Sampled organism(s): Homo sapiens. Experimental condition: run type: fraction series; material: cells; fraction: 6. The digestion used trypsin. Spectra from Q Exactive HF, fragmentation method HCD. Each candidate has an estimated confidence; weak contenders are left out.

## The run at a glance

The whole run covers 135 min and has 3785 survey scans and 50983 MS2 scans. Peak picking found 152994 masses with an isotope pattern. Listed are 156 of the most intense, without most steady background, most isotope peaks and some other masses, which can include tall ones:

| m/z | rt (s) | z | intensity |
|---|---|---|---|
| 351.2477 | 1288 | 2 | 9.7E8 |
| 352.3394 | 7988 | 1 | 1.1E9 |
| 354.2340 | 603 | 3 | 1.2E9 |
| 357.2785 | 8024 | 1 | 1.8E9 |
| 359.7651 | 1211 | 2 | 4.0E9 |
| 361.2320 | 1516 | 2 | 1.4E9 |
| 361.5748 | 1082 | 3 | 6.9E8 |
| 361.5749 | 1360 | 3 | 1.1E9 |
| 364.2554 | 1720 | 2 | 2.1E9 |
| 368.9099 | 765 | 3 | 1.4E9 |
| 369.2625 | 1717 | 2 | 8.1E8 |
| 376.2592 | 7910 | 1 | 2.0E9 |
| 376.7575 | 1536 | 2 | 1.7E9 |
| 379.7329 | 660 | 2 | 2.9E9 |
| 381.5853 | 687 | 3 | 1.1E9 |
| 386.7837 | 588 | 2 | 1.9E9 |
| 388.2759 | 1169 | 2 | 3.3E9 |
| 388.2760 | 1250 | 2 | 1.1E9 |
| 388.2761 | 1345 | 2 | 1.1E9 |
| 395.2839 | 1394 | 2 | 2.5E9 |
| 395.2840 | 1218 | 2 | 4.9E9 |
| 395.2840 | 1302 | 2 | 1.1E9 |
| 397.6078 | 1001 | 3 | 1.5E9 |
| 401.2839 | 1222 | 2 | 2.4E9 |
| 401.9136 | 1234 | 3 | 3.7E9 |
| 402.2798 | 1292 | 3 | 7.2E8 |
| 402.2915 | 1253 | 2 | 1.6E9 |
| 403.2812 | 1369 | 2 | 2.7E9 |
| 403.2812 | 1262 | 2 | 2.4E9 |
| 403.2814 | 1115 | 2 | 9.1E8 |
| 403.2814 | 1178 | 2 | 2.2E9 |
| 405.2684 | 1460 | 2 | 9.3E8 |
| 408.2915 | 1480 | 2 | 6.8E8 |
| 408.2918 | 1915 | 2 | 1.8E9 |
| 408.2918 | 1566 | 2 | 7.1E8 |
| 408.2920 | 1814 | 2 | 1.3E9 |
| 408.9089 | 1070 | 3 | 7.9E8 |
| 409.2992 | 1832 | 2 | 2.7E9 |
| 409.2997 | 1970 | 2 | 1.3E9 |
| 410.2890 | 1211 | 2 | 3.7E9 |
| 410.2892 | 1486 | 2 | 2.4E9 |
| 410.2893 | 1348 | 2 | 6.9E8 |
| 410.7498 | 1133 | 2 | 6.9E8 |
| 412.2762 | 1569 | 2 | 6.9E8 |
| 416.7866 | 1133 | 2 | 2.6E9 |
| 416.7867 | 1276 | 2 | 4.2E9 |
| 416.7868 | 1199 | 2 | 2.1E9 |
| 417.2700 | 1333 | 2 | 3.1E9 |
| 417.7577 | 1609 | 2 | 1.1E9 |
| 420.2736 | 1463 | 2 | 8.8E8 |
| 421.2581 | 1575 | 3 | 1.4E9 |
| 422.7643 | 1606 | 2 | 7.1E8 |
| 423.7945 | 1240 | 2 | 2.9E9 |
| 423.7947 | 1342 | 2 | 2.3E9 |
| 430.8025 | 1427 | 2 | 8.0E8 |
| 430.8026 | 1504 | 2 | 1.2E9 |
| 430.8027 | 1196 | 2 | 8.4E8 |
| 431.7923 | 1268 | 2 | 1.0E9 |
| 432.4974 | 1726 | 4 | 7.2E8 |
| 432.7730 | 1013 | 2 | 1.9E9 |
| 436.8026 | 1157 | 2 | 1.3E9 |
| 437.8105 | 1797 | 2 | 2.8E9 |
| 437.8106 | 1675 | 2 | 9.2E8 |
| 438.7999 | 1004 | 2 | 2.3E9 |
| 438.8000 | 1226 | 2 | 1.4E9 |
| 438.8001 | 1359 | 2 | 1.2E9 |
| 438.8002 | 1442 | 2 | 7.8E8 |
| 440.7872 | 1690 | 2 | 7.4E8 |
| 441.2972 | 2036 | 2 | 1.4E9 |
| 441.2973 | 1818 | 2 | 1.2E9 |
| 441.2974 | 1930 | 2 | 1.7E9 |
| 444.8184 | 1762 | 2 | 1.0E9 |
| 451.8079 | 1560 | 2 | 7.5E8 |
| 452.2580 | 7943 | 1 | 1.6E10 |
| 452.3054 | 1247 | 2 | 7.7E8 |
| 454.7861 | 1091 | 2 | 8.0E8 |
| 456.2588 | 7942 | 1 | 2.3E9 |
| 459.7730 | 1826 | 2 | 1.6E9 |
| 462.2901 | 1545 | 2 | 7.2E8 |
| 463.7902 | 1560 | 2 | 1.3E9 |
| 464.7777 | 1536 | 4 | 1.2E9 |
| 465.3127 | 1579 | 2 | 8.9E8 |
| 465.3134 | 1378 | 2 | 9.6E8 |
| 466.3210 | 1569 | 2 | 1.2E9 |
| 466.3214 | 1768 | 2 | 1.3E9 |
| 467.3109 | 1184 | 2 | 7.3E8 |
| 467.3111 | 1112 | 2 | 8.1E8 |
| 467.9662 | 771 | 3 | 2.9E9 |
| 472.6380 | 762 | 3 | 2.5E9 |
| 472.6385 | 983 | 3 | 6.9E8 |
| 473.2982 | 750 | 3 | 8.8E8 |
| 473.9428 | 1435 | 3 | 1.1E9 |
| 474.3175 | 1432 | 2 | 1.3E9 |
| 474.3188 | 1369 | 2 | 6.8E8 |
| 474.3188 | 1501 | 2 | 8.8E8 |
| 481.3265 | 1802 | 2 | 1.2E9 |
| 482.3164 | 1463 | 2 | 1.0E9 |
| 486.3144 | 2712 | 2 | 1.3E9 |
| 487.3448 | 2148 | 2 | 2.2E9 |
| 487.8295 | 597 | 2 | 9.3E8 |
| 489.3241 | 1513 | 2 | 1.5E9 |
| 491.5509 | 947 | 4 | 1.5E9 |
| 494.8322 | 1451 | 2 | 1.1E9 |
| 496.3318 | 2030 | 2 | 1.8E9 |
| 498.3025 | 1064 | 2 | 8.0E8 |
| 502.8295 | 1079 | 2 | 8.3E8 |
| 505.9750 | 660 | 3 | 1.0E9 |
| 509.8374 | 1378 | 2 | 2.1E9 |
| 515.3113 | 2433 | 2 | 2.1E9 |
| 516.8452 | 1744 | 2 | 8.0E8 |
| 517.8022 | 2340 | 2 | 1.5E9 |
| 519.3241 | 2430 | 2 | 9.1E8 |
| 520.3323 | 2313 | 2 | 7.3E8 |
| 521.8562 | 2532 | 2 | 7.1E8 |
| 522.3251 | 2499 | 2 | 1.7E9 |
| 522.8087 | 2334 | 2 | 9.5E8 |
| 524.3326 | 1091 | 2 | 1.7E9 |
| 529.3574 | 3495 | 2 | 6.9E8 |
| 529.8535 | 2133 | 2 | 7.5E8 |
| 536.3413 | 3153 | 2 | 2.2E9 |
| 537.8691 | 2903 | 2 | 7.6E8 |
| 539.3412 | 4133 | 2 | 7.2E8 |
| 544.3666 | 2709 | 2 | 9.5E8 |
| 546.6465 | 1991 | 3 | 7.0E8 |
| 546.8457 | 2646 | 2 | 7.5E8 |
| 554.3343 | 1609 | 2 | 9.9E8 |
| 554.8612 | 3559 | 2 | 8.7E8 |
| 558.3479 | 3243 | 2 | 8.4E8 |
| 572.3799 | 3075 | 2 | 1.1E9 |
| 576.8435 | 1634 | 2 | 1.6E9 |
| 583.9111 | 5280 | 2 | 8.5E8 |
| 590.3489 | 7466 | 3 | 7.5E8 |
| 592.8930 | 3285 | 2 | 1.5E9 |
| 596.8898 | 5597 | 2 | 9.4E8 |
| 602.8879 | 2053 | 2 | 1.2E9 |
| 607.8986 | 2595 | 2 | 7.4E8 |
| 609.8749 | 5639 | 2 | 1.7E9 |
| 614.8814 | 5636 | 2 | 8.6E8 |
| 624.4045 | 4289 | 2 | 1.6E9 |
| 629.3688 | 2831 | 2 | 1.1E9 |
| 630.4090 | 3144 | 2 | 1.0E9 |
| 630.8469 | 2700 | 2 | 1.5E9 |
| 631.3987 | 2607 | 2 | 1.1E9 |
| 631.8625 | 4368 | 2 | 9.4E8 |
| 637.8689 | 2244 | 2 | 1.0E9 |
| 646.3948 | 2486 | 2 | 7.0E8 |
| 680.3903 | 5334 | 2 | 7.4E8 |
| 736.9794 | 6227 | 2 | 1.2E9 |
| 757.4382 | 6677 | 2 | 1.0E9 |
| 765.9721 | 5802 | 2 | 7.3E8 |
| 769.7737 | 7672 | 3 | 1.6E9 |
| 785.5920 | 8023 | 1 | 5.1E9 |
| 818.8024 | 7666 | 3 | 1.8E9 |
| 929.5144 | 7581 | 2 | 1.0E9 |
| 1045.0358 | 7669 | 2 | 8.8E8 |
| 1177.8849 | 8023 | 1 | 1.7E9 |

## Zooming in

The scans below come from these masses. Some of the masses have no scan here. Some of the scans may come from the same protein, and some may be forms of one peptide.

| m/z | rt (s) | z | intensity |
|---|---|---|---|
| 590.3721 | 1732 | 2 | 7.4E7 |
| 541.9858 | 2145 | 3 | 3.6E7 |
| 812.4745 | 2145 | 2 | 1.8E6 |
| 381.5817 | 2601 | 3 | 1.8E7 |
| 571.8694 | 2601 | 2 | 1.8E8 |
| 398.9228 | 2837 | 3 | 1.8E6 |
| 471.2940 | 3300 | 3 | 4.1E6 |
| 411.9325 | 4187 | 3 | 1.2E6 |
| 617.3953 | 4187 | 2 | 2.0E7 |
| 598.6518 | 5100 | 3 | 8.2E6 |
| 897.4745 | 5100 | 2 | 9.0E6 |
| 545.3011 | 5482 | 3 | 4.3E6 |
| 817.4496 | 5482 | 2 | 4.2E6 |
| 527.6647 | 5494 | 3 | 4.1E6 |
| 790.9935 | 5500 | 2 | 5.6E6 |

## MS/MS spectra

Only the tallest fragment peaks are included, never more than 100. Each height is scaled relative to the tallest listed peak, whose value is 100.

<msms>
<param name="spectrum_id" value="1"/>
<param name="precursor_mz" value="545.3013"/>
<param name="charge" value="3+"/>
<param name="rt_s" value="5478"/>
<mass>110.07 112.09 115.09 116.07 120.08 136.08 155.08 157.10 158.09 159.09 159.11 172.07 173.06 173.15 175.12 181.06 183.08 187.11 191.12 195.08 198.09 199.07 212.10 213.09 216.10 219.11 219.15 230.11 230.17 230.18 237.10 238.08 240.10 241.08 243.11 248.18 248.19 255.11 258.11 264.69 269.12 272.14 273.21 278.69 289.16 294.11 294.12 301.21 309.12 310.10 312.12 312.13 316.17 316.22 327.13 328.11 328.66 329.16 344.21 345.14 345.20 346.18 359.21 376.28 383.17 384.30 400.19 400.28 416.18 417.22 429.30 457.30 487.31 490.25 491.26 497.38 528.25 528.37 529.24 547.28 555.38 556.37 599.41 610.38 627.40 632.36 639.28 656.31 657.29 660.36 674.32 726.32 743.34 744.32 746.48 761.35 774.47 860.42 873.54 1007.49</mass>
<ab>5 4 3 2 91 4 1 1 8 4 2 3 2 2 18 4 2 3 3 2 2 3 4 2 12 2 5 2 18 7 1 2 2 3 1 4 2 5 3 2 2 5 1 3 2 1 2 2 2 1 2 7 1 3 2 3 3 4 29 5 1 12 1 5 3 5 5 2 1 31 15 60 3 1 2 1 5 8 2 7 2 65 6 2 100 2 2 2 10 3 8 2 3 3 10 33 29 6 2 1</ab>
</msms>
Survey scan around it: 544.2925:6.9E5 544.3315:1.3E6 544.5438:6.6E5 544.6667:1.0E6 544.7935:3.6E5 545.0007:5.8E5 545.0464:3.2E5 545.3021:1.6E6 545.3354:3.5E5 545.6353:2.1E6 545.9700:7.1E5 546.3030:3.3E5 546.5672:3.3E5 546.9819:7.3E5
Possible identities:
1) (tmt)-NLVAFVSQEAGNR (0.99)
Fragment assignments:
- immonium R-NH3, 112.09
- immonium F, 120.08
- y1-NH3, 158.09
- VS-CO internal, 159.11
- GN internal, 172.07
- y1, 175.12
- VS internal, 187.11
- AF-CO internal, 191.12
- SQ-H2O internal, 198.09
- SQ internal, 216.10
- AF internal, 219.11
- QE-CO internal, 230.11
- tag ion, 230.17
- QE-H2O internal, 240.10
- AGN internal, 243.11
- QE internal, 258.11
- y2-NH3, 272.14
- y2, 289.16
- a1, 316.22
- SQE-H2O internal, 327.13
- y6-H2O++, 328.66
- y3-NH3, 329.16
- b1, 344.21
- SQE internal, 345.14
- y3, 346.18
- y4-NH3, 400.19
- SQEA internal, 416.18
- y4, 417.22
- a2, 429.30
- b2, 457.30
- y5-H2O, 528.25
- a3, 528.37
- y5-NH3, 529.24
- b3, 556.37
- a4, 599.41
- b4-NH3, 610.38
- b4, 627.40
- y6-H2O, 656.31
- y6-NH3, 657.29
- y6, 674.32
- y7-H2O, 743.34
- y7-NH3, 744.32
- a5, 746.48
- y7, 761.35
- b5, 774.47
- y8, 860.42
- b6, 873.54
- y9, 1007.49

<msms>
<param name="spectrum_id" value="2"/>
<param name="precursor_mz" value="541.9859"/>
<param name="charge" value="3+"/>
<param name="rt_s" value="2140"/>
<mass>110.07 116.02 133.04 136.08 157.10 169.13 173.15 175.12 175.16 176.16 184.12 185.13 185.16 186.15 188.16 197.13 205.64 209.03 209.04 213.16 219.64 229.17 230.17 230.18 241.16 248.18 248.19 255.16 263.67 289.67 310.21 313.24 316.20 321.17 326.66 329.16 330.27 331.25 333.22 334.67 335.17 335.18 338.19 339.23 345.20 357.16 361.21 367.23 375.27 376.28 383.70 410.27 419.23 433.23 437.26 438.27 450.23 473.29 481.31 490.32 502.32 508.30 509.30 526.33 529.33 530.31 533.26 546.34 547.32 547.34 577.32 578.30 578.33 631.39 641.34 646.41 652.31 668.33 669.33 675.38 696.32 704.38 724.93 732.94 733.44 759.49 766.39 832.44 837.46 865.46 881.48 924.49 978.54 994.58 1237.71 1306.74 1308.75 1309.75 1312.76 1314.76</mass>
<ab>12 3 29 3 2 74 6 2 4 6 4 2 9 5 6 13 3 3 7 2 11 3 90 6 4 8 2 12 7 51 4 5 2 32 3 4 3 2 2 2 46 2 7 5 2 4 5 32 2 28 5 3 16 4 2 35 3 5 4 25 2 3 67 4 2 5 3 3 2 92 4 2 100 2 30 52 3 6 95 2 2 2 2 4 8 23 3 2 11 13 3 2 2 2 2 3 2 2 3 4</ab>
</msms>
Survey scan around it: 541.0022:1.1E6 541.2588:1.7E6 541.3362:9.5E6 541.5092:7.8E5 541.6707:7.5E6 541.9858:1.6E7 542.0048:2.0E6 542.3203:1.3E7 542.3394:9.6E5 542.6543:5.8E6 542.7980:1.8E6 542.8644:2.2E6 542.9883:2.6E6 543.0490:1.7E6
Possible identities:
1) (tmt)-HAAC(cam)PVLVGNK(tmt) (0.99)
Fragment assignments:
- immonium H, 110.07
- immonium C(cam), 133.04
- VG internal, 157.10
- PV-CO internal, 169.13
- b1++, 184.12
- VL-CO internal, 185.16
- PV internal, 197.13
- VL internal, 213.16
- b2++, 219.64
- tag ion, 230.17
- b3++, 255.16
- PVL internal, 310.21
- b4++, 335.17
- a1, 339.23
- C(cam)PV internal, 357.16
- b1, 367.23
- y1, 376.28
- b5++, 383.70
- a2, 410.27
- b6++, 433.23
- b2, 438.27
- y2-NH3, 473.29
- a3, 481.31
- y2, 490.32
- b3, 509.30
- y3-H2O, 529.33
- y3-NH3, 530.31
- y3, 547.34
- a4, 641.34
- y4, 646.41
- b4, 669.33
- y5, 759.49
- b5, 766.39
- a6, 837.46
- b6, 865.46
- b7, 978.54

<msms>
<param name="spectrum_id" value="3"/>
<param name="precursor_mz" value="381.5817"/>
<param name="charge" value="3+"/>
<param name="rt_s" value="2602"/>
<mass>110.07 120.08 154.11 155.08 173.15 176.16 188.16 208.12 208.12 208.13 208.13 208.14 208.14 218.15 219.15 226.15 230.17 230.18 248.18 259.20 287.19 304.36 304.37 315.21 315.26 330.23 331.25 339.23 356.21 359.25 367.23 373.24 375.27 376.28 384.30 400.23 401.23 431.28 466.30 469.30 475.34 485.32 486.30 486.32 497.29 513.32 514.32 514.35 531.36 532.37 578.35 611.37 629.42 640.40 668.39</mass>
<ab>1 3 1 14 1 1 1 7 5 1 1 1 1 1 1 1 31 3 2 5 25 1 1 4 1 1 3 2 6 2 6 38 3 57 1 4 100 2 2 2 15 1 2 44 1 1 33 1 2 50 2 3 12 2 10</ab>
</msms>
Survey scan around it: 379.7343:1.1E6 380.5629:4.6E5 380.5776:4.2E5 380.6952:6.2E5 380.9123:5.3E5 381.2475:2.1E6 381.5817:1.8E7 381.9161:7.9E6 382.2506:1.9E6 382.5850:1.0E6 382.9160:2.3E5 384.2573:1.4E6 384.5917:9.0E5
Possible identities:
1) (tmt)-GNLPGVK(tmt) (0.99)
Fragment assignments:
- PG internal, 155.08
- tag ion, 230.17
- a1, 259.20
- b1, 287.19
- y4++, 315.21
- y1-NH3, 359.25
- a2, 373.24
- y1, 376.28
- b2, 401.23
- y2, 475.34
- a3, 486.32
- b3-NH3, 497.29
- b3, 514.32
- y3-H2O, 514.35
- y3, 532.37
- b4, 611.37
- y4, 629.42
- a5, 640.40
- b5, 668.39

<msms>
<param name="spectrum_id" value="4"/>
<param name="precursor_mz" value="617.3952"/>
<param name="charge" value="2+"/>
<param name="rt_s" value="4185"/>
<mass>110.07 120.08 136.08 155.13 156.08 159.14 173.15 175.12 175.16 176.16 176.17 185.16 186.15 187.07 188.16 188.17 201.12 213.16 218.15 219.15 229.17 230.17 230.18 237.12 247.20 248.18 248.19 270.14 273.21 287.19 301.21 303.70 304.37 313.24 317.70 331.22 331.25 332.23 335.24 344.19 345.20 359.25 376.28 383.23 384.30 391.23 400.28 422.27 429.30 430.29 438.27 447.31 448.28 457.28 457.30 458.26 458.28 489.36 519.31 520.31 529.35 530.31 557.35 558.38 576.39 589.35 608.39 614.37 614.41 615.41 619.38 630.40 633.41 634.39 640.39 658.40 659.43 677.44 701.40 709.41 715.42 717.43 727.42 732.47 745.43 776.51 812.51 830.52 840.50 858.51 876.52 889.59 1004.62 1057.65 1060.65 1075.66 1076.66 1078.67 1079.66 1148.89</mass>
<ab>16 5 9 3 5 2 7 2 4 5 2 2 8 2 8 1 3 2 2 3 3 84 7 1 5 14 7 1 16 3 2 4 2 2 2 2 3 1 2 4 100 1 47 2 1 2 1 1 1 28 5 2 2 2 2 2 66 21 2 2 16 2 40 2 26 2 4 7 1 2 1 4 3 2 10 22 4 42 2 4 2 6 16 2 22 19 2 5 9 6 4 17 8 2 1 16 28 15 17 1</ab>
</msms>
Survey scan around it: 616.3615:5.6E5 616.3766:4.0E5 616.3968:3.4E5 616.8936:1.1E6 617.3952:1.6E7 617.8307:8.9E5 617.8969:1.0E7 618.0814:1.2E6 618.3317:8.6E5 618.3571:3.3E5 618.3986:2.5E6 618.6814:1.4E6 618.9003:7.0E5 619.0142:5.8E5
Possible identities:
1) (tmt)-DLVTSLK(tmt) (0.99)
Fragment assignments:
- LV-CO internal, 185.16
- VT internal, 201.12
- LV internal, 213.16
- tag ion, 230.17
- b1, 345.20
- y1-NH3, 359.25
- y1, 376.28
- a2, 430.29
- b2, 458.28
- y2, 489.36
- a3, 529.35
- b3, 557.35
- y3-H2O, 558.38
- y3, 576.39
- prec-H2O++, 608.39
- a4, 630.40
- b4-H2O, 640.39
- b4, 658.40
- y4-H2O, 659.43
- y4, 677.44
- a5, 717.43
- b5-H2O, 727.42
- b5, 745.43
- y5, 776.51
- a6, 830.52
- b6-H2O, 840.50
- b6, 858.51
- y6, 889.59

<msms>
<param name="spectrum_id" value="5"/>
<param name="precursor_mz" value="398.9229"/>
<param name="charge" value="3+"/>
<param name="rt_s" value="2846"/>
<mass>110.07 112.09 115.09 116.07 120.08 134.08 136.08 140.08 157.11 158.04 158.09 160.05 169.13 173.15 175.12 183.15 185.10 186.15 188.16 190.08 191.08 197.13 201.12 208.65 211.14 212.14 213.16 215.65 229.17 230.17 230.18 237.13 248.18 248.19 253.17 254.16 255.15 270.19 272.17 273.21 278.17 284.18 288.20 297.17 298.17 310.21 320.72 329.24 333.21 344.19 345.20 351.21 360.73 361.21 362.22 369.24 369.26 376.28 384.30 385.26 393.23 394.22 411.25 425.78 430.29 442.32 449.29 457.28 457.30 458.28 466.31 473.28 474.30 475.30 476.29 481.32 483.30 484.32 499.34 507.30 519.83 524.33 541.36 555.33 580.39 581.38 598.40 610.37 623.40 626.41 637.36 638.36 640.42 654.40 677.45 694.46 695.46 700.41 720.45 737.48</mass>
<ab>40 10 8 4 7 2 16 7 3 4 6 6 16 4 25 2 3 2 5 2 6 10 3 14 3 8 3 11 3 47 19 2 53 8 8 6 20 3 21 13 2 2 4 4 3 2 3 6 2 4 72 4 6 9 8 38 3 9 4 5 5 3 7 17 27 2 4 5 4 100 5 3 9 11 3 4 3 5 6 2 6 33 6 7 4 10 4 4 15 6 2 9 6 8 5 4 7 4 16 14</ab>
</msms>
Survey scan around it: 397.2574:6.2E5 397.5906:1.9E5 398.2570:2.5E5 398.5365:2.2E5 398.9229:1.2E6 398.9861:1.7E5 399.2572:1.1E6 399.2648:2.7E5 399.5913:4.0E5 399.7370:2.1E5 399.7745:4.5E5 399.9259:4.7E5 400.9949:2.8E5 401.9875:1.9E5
Possible identities:
1) (tmt)-DIPVLRPR (0.99)
Fragment assignments:
- immonium R-NH3, 112.09
- y1-H2O, 157.11
- y1-NH3, 158.09
- PV-CO internal, 169.13
- y1, 175.12
- IP-CO internal, 183.15
- PV internal, 197.13
- IP internal, 211.14
- VL internal, 213.16
- tag ion, 230.17
- y2-H2O, 254.16
- y2-NH3, 255.15
- LR internal, 270.19
- y2, 272.17
- IPV internal, 310.21
- y5++, 320.72
- b1, 345.20
- y6-NH3++, 360.73
- y6++, 369.24
- VLR internal, 369.26
- y3-NH3, 411.25
- y7++, 425.78
- a2, 430.29
- b2, 458.28
- PVLR internal, 466.31
- y4-NH3, 524.33
- y4, 541.36
- b3, 555.33
- y5-NH3, 623.40
- a4, 626.41
- y5, 640.42
- b4, 654.40
- y6-NH3, 720.45
- y6, 737.48

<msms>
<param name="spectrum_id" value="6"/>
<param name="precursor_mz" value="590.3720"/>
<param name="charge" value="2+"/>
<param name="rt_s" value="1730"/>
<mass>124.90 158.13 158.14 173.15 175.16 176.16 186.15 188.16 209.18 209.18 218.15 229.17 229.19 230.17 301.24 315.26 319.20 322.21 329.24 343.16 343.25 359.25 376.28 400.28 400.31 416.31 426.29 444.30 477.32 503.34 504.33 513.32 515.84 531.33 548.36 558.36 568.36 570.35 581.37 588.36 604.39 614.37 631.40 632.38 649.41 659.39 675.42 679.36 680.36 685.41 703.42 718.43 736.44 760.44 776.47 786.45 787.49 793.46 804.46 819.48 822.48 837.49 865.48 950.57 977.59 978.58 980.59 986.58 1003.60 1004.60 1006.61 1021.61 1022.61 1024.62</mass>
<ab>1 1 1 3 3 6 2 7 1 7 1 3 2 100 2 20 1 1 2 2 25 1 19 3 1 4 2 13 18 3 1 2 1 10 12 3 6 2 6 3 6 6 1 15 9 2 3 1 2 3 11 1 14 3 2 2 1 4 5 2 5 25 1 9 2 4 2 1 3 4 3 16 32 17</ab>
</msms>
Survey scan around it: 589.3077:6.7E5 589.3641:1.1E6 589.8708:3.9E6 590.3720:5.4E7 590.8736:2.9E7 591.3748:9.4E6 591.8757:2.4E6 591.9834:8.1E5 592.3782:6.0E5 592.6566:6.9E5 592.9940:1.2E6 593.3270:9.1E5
Possible identities:
1) (tmt)-LTSTATK(tmt) (0.99)
Fragment assignments:
- tag ion, 230.17
- a1, 315.26
- b1, 343.25
- y1-NH3, 359.25
- y1, 376.28
- a2, 416.31
- b2-H2O, 426.29
- b2, 444.30
- y2, 477.32
- a3, 503.34
- b3-H2O, 513.32
- b3, 531.33
- y3, 548.36
- prec-H2O++, 581.37
- a4, 604.39
- b4-H2O, 614.37
- y4-H2O, 631.40
- b4, 632.38
- y4, 649.41
- a5, 675.42
- b5-H2O, 685.41
- b5, 703.42
- y5-H2O, 718.43
- y5, 736.44
- a6, 776.47
- b6-H2O, 786.45
- b6, 804.46
- y6-H2O, 819.48
- y6, 837.49

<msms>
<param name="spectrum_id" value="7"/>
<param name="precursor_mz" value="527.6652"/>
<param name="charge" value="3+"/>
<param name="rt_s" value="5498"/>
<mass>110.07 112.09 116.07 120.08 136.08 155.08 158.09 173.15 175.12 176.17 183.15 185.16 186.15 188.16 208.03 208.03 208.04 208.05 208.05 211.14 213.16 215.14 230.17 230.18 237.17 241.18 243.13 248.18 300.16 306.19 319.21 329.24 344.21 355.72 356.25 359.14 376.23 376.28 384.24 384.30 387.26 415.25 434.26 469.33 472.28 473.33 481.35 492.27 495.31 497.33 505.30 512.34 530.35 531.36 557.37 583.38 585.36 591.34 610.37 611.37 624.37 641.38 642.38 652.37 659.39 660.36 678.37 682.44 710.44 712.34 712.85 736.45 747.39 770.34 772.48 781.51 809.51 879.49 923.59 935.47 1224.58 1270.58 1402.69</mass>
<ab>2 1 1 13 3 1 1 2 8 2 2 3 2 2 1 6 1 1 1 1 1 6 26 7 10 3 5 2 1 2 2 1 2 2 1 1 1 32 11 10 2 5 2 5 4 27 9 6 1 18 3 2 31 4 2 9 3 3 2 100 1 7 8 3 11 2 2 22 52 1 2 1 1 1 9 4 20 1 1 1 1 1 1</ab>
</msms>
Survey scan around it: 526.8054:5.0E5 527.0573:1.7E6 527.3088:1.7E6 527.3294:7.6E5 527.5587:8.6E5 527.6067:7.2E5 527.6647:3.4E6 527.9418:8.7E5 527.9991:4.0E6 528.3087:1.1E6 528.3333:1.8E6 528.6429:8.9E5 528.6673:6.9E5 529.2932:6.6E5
Possible identities:
1) (tmt)-PGLNVVLEGPK(tmt) (0.99)
Fragment assignments:
- GP internal, 155.08
- VL-CO internal, 185.16
- VL internal, 213.16
- LE-CO internal, 215.14
- tag ion, 230.17
- y2++, 237.17
- LE internal, 243.13
- LEG internal, 300.16
- a2, 356.25
- y1, 376.28
- b2, 384.24
- a3, 469.33
- y2, 473.33
- b3, 497.33
- y3-H2O, 512.34
- y3, 530.35
- a4, 583.38
- b4, 611.37
- y4-H2O, 641.38
- y4, 659.39
- a5, 682.44
- b5, 710.44
- y5, 772.48
- a6, 781.51
- b6, 809.51

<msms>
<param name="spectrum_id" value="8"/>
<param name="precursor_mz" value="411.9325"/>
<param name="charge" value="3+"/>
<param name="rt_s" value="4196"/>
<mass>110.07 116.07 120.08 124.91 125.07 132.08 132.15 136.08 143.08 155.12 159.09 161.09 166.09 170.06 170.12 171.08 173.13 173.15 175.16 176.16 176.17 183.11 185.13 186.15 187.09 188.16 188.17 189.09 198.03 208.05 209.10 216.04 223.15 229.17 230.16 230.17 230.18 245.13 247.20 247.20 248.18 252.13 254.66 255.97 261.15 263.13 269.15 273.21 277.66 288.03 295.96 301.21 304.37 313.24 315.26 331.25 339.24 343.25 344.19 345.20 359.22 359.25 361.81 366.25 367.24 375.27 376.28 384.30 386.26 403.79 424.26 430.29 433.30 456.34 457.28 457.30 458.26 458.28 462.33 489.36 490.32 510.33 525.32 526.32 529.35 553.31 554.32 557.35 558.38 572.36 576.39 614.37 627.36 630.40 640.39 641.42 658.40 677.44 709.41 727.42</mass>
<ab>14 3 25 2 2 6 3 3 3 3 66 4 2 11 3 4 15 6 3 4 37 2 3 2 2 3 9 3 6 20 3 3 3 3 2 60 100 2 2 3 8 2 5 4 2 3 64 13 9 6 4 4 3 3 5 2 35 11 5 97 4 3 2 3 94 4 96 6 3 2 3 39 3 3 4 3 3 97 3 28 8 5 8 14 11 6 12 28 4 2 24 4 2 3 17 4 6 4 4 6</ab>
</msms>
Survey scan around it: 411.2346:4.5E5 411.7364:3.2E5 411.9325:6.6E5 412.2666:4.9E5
The same neutral mass as scan 4, at another charge and at about the same time. Shared peaks include scan 4's b1, b2, b3, b4, y1, y2, y3 and y4.
Possible identities:
1) (tmt)-DLVTSLK(tmt) (0.99)
Fragment assignments:
- tag ion, 230.17
- b1, 345.20
- y1-NH3, 359.25
- y1, 376.28
- a2, 430.29
- b2, 458.28
- y2, 489.36
- a3, 529.35
- b3, 557.35
- y3-H2O, 558.38
- y3, 576.39
- a4, 630.40
- b4-H2O, 640.39
- b4, 658.40
- y4, 677.44
- b5-H2O, 727.42

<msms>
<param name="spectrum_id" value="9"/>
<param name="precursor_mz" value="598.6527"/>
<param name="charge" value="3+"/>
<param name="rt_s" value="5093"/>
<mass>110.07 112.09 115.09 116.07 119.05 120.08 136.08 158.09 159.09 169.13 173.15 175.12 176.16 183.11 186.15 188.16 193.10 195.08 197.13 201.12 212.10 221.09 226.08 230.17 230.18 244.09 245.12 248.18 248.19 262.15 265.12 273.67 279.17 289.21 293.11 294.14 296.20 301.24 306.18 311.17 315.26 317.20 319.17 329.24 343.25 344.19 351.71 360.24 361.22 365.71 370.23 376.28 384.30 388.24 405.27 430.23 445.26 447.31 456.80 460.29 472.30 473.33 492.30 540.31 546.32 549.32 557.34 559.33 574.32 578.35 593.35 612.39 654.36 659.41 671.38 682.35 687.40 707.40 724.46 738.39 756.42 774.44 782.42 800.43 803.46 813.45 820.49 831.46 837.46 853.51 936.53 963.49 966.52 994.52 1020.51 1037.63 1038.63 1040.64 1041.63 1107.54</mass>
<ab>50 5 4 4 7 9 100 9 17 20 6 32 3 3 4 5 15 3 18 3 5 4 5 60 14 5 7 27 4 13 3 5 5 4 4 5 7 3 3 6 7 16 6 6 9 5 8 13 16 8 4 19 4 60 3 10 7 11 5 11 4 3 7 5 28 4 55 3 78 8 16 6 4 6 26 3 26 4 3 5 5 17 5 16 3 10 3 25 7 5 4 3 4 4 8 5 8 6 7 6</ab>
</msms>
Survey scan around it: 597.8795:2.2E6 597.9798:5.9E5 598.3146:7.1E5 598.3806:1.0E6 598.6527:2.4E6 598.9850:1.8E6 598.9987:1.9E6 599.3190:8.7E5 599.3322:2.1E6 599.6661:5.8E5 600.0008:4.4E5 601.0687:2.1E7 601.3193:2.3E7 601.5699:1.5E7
Possible identities:
1) (tmt)-SAWLSGYENPVVSR (0.99)
Fragment assignments:
- immonium R-NH3, 112.09
- immonium Y, 136.08
- y1-NH3, 158.09
- immonium W, 159.09
- PV-CO internal, 169.13
- y1, 175.12
- LS-H2O internal, 183.11
- GY-CO internal, 193.10
- PV internal, 197.13
- LS internal, 201.12
- NP internal, 212.10
- GY internal, 221.09
- EN-H2O internal, 226.08
- tag ion, 230.17
- EN internal, 244.09
- y2-NH3, 245.12
- y2, 262.15
- YE-CO internal, 265.12
- y5++, 279.17
- a1, 289.21
- YE internal, 293.11
- PVV internal, 296.20
- NPV internal, 311.17
- b1, 317.20
- y3-NH3, 344.19
- a2, 360.24
- y3, 361.22
- b2-H2O, 370.23
- b2, 388.24
- y4, 460.29
- y5-NH3, 540.31
- a3, 546.32
- y5, 557.34
- b3, 574.32
- y6-NH3, 654.36
- a4, 659.41
- y6, 671.38
- b4, 687.40
- b5-H2O, 756.42
- b5, 774.44
- y7-H2O, 782.42
- y7, 800.43
- a6, 803.46
- b6-H2O, 813.45
- b6, 831.46
- y8, 963.49
- a7, 966.52
- b7, 994.52
- y9, 1020.51
- y10, 1107.54

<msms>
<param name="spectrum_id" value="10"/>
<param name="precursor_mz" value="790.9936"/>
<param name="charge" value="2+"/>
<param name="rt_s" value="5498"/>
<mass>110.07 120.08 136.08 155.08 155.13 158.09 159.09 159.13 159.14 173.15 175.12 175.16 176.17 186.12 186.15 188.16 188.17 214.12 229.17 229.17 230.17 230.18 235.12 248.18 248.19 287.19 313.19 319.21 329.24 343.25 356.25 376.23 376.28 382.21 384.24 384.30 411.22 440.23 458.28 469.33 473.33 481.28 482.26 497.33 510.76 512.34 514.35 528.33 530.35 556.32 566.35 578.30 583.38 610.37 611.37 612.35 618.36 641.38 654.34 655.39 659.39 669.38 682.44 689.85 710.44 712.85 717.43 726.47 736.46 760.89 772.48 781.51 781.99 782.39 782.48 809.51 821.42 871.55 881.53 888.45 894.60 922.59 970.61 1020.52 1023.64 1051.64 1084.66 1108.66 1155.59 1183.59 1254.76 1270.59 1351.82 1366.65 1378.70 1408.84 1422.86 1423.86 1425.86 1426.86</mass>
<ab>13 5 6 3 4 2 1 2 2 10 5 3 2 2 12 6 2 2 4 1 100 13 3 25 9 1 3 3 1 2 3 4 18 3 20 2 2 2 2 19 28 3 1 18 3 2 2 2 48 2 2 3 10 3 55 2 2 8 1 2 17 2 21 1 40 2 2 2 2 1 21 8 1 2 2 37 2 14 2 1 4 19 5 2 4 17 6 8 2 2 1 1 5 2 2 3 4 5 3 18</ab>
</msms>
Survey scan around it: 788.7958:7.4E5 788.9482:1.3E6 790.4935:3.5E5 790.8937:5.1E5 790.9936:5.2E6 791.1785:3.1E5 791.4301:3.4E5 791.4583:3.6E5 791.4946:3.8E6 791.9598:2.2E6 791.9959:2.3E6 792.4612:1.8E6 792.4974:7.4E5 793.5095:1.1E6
The same neutral mass as scan 7, at another charge and at about the same time. Recurring here: scan 7's b4, b5, b6, y1, y2, y3, y4 and y5.
Possible identities:
1) (tmt)-PGLNVVLEGPK(tmt) (0.99)
Fragment assignments:
- GP internal, 155.08
- NV-CO internal, 186.12
- NV internal, 214.12
- tag ion, 230.17
- NVV internal, 313.19
- a2, 356.25
- y1, 376.28
- b2, 384.24
- a3, 469.33
- y2, 473.33
- b3, 497.33
- y3-H2O, 512.34
- y3, 530.35
- a4, 583.38
- b4, 611.37
- y4-H2O, 641.38
- y4, 659.39
- a5, 682.44
- b5, 710.44
- y5, 772.48
- a6, 781.51
- prec-H2O++, 781.99
- prec-NH3++, 782.48
- b6, 809.51
- y6, 871.55
- a7, 894.60
- b7, 922.59
- y7, 970.61
- a8, 1023.64
- b8, 1051.64
- y8, 1084.66
- b9, 1108.66
- y10, 1254.76

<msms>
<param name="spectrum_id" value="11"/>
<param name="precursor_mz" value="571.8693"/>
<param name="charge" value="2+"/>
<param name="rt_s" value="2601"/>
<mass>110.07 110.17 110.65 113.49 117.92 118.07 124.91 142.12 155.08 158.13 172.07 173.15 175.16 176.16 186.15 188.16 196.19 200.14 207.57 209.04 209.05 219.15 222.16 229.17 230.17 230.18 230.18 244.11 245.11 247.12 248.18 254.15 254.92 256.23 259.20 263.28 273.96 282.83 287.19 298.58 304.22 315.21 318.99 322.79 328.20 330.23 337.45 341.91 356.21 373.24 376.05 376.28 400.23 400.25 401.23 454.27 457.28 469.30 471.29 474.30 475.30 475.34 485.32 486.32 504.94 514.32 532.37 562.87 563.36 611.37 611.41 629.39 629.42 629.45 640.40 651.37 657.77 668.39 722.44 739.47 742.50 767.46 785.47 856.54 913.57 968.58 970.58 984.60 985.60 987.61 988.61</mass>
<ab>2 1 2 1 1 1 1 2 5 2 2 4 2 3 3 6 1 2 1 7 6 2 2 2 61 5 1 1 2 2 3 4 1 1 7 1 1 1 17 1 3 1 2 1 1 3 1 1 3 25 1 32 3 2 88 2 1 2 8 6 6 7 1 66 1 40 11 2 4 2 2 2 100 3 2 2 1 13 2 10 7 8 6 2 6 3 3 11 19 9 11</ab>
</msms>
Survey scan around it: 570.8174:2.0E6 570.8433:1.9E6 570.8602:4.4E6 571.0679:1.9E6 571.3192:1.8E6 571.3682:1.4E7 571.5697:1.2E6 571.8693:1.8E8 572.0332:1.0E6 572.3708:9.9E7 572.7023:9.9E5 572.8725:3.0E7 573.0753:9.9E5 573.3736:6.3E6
Same neutral mass as scan 3, at another charge and at about the same time. Shared peaks include that scan's b3, b4, b5, y1, y2, y3, y4 and y4++.
Possible identities:
1) (tmt)-GNLPGVK(tmt) (0.99)
Fragment assignments:
- PG internal, 155.08
- tag ion, 230.17
- PGV internal, 254.15
- a1, 259.20
- b1, 287.19
- y4++, 315.21
- a2, 373.24
- y1, 376.28
- b2, 401.23
- y2, 475.34
- a3, 486.32
- b3, 514.32
- y3, 532.37
- prec-H2O++, 562.87
- prec-NH3++, 563.36
- b4, 611.37
- y4-H2O, 611.41
- y4, 629.42
- a5, 640.40
- b5-NH3, 651.37
- b5, 668.39
- a6, 739.47
- y5, 742.50
- b6, 767.46
- y6, 856.54

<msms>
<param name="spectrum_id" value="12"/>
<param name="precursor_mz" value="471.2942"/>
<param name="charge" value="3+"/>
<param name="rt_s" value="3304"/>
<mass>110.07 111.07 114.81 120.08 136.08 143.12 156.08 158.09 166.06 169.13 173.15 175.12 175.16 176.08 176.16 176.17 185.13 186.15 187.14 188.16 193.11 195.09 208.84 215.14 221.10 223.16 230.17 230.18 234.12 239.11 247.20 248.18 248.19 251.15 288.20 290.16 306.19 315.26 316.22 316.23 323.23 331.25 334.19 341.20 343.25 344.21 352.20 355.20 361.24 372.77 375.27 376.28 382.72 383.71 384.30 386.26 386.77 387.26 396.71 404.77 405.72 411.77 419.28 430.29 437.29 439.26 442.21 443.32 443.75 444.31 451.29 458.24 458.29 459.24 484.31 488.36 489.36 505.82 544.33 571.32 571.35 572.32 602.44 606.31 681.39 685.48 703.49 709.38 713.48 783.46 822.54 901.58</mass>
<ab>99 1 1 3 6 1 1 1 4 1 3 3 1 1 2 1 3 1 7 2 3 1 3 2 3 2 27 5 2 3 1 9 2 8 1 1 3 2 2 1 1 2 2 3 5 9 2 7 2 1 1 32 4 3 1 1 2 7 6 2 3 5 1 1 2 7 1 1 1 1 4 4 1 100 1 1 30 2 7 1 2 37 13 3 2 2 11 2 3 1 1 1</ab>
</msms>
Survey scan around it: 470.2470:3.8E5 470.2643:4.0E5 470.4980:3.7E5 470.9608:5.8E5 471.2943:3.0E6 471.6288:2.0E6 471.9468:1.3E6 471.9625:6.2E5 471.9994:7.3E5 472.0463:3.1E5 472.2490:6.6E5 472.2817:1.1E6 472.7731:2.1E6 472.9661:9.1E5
Possible identities:
1) (tmt)-NDIHTLLK(tmt) (0.99)
Fragment assignments:
- immonium H, 110.07
- TL-CO internal, 187.14
- TL internal, 215.14
- HT-H2O internal, 221.10
- IH-CO internal, 223.16
- tag ion, 230.17
- HT internal, 239.11
- IH internal, 251.15
- a1, 316.22
- IHT-H2O internal, 334.19
- b1, 344.21
- IHT internal, 352.20
- b4++, 355.20
- y1, 376.28
- b5-H2O++, 396.71
- b5++, 405.72
- y5-H2O++, 411.77
- b2-NH3, 442.21
- b2, 459.24
- y2, 489.36
- a3, 544.33
- b3, 572.32
- y3, 602.44
- a4, 681.39
- y4-H2O, 685.48
- y4, 703.49
- b4, 709.38
- y5-H2O, 822.54

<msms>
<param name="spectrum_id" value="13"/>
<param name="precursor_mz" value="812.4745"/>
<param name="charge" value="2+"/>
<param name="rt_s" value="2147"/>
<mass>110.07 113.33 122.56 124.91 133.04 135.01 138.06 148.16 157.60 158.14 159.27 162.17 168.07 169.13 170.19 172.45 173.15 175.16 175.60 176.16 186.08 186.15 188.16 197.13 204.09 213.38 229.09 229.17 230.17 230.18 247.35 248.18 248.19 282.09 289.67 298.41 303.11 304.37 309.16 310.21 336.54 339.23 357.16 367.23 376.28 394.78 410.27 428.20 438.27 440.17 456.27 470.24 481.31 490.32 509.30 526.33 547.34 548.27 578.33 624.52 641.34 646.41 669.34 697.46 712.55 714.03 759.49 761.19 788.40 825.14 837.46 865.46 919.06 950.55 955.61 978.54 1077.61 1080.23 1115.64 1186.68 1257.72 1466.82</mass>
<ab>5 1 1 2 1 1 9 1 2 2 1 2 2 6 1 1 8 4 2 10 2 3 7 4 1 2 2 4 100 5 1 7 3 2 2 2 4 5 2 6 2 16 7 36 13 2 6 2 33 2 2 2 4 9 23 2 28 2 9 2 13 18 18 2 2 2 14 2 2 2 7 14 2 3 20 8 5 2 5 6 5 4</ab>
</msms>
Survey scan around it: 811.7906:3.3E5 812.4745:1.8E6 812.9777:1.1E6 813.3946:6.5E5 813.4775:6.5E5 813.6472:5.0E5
Same neutral mass as scan 2, at another charge and at about the same time. Shared peaks include scan 2's b4, b6, b7, y1, y2, y3, y4 and y5.
Possible identities:
1) (tmt)-HAAC(cam)PVLVGNK(tmt) (0.99)
Fragment assignments:
- immonium H, 110.07
- immonium C(cam), 133.04
- PV-CO internal, 169.13
- PV internal, 197.13
- tag ion, 230.17
- AAC(cam) internal, 303.11
- PVL internal, 310.21
- a1, 339.23
- C(cam)PV internal, 357.16
- b1, 367.23
- y1, 376.28
- a2, 410.27
- AC(cam)PV internal, 428.20
- b2, 438.27
- C(cam)PVL internal, 470.24
- a3, 481.31
- y2, 490.32
- b3, 509.30
- y3, 547.34
- a4, 641.34
- y4, 646.41
- b4, 669.34
- y5, 759.49
- a6, 837.46
- b6, 865.46
- a7, 950.55
- y7, 955.61
- b7, 978.54
- b8, 1077.61
- y8, 1115.64
- y9, 1186.68
- y10, 1257.72

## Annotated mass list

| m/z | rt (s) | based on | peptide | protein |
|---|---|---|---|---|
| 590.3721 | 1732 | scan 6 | (tmt)-LTSTATK(tmt) | P4HA1 (or a close relative) |
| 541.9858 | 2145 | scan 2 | (tmt)-HAAC(cam)PVLVGNK(tmt) | P4HA1 |
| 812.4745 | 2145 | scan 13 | (tmt)-HAAC(cam)PVLVGNK(tmt) | P4HA1 |
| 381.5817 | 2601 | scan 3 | (tmt)-GNLPGVK(tmt) | P4HA1 |
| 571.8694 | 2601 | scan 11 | (tmt)-GNLPGVK(tmt) | P4HA1 |
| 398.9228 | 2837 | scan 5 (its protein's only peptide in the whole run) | (tmt)-DIPVLRPR | MRM1 (rests on one peptide) |
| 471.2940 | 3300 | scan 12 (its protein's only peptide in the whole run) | (tmt)-NDIHTLLK(tmt) | EEF1E1 (rests on one peptide) |
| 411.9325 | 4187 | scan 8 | (tmt)-DLVTSLK(tmt) | P4HA1 |
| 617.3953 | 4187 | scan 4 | (tmt)-DLVTSLK(tmt) | P4HA1 |
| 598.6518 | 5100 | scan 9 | (tmt)-SAWLSGYENPVVSR | P4HA1 |
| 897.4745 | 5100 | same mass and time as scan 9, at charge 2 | (tmt)-SAWLSGYENPVVSR | P4HA1 |
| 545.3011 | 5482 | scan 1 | (tmt)-NLVAFVSQEAGNR | PSMG3 |
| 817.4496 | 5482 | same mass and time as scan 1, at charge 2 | (tmt)-NLVAFVSQEAGNR | PSMG3 |
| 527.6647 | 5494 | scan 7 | (tmt)-PGLNVVLEGPK(tmt) | EBNA1BP2 |
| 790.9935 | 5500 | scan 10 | (tmt)-PGLNVVLEGPK(tmt) | EBNA1BP2 |

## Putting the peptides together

- Scans 2, 3, 4, 6, 8, 9, 11 and 13: 5 peptides of Prolyl 4-hydroxylase subunit alpha-1 (P4HA1, P13674). These scans cover residues 37-43, 66-72, 151-157, 383-396 and 500-510 of its 534 residues. 1 of the peptides could also come from a close relative.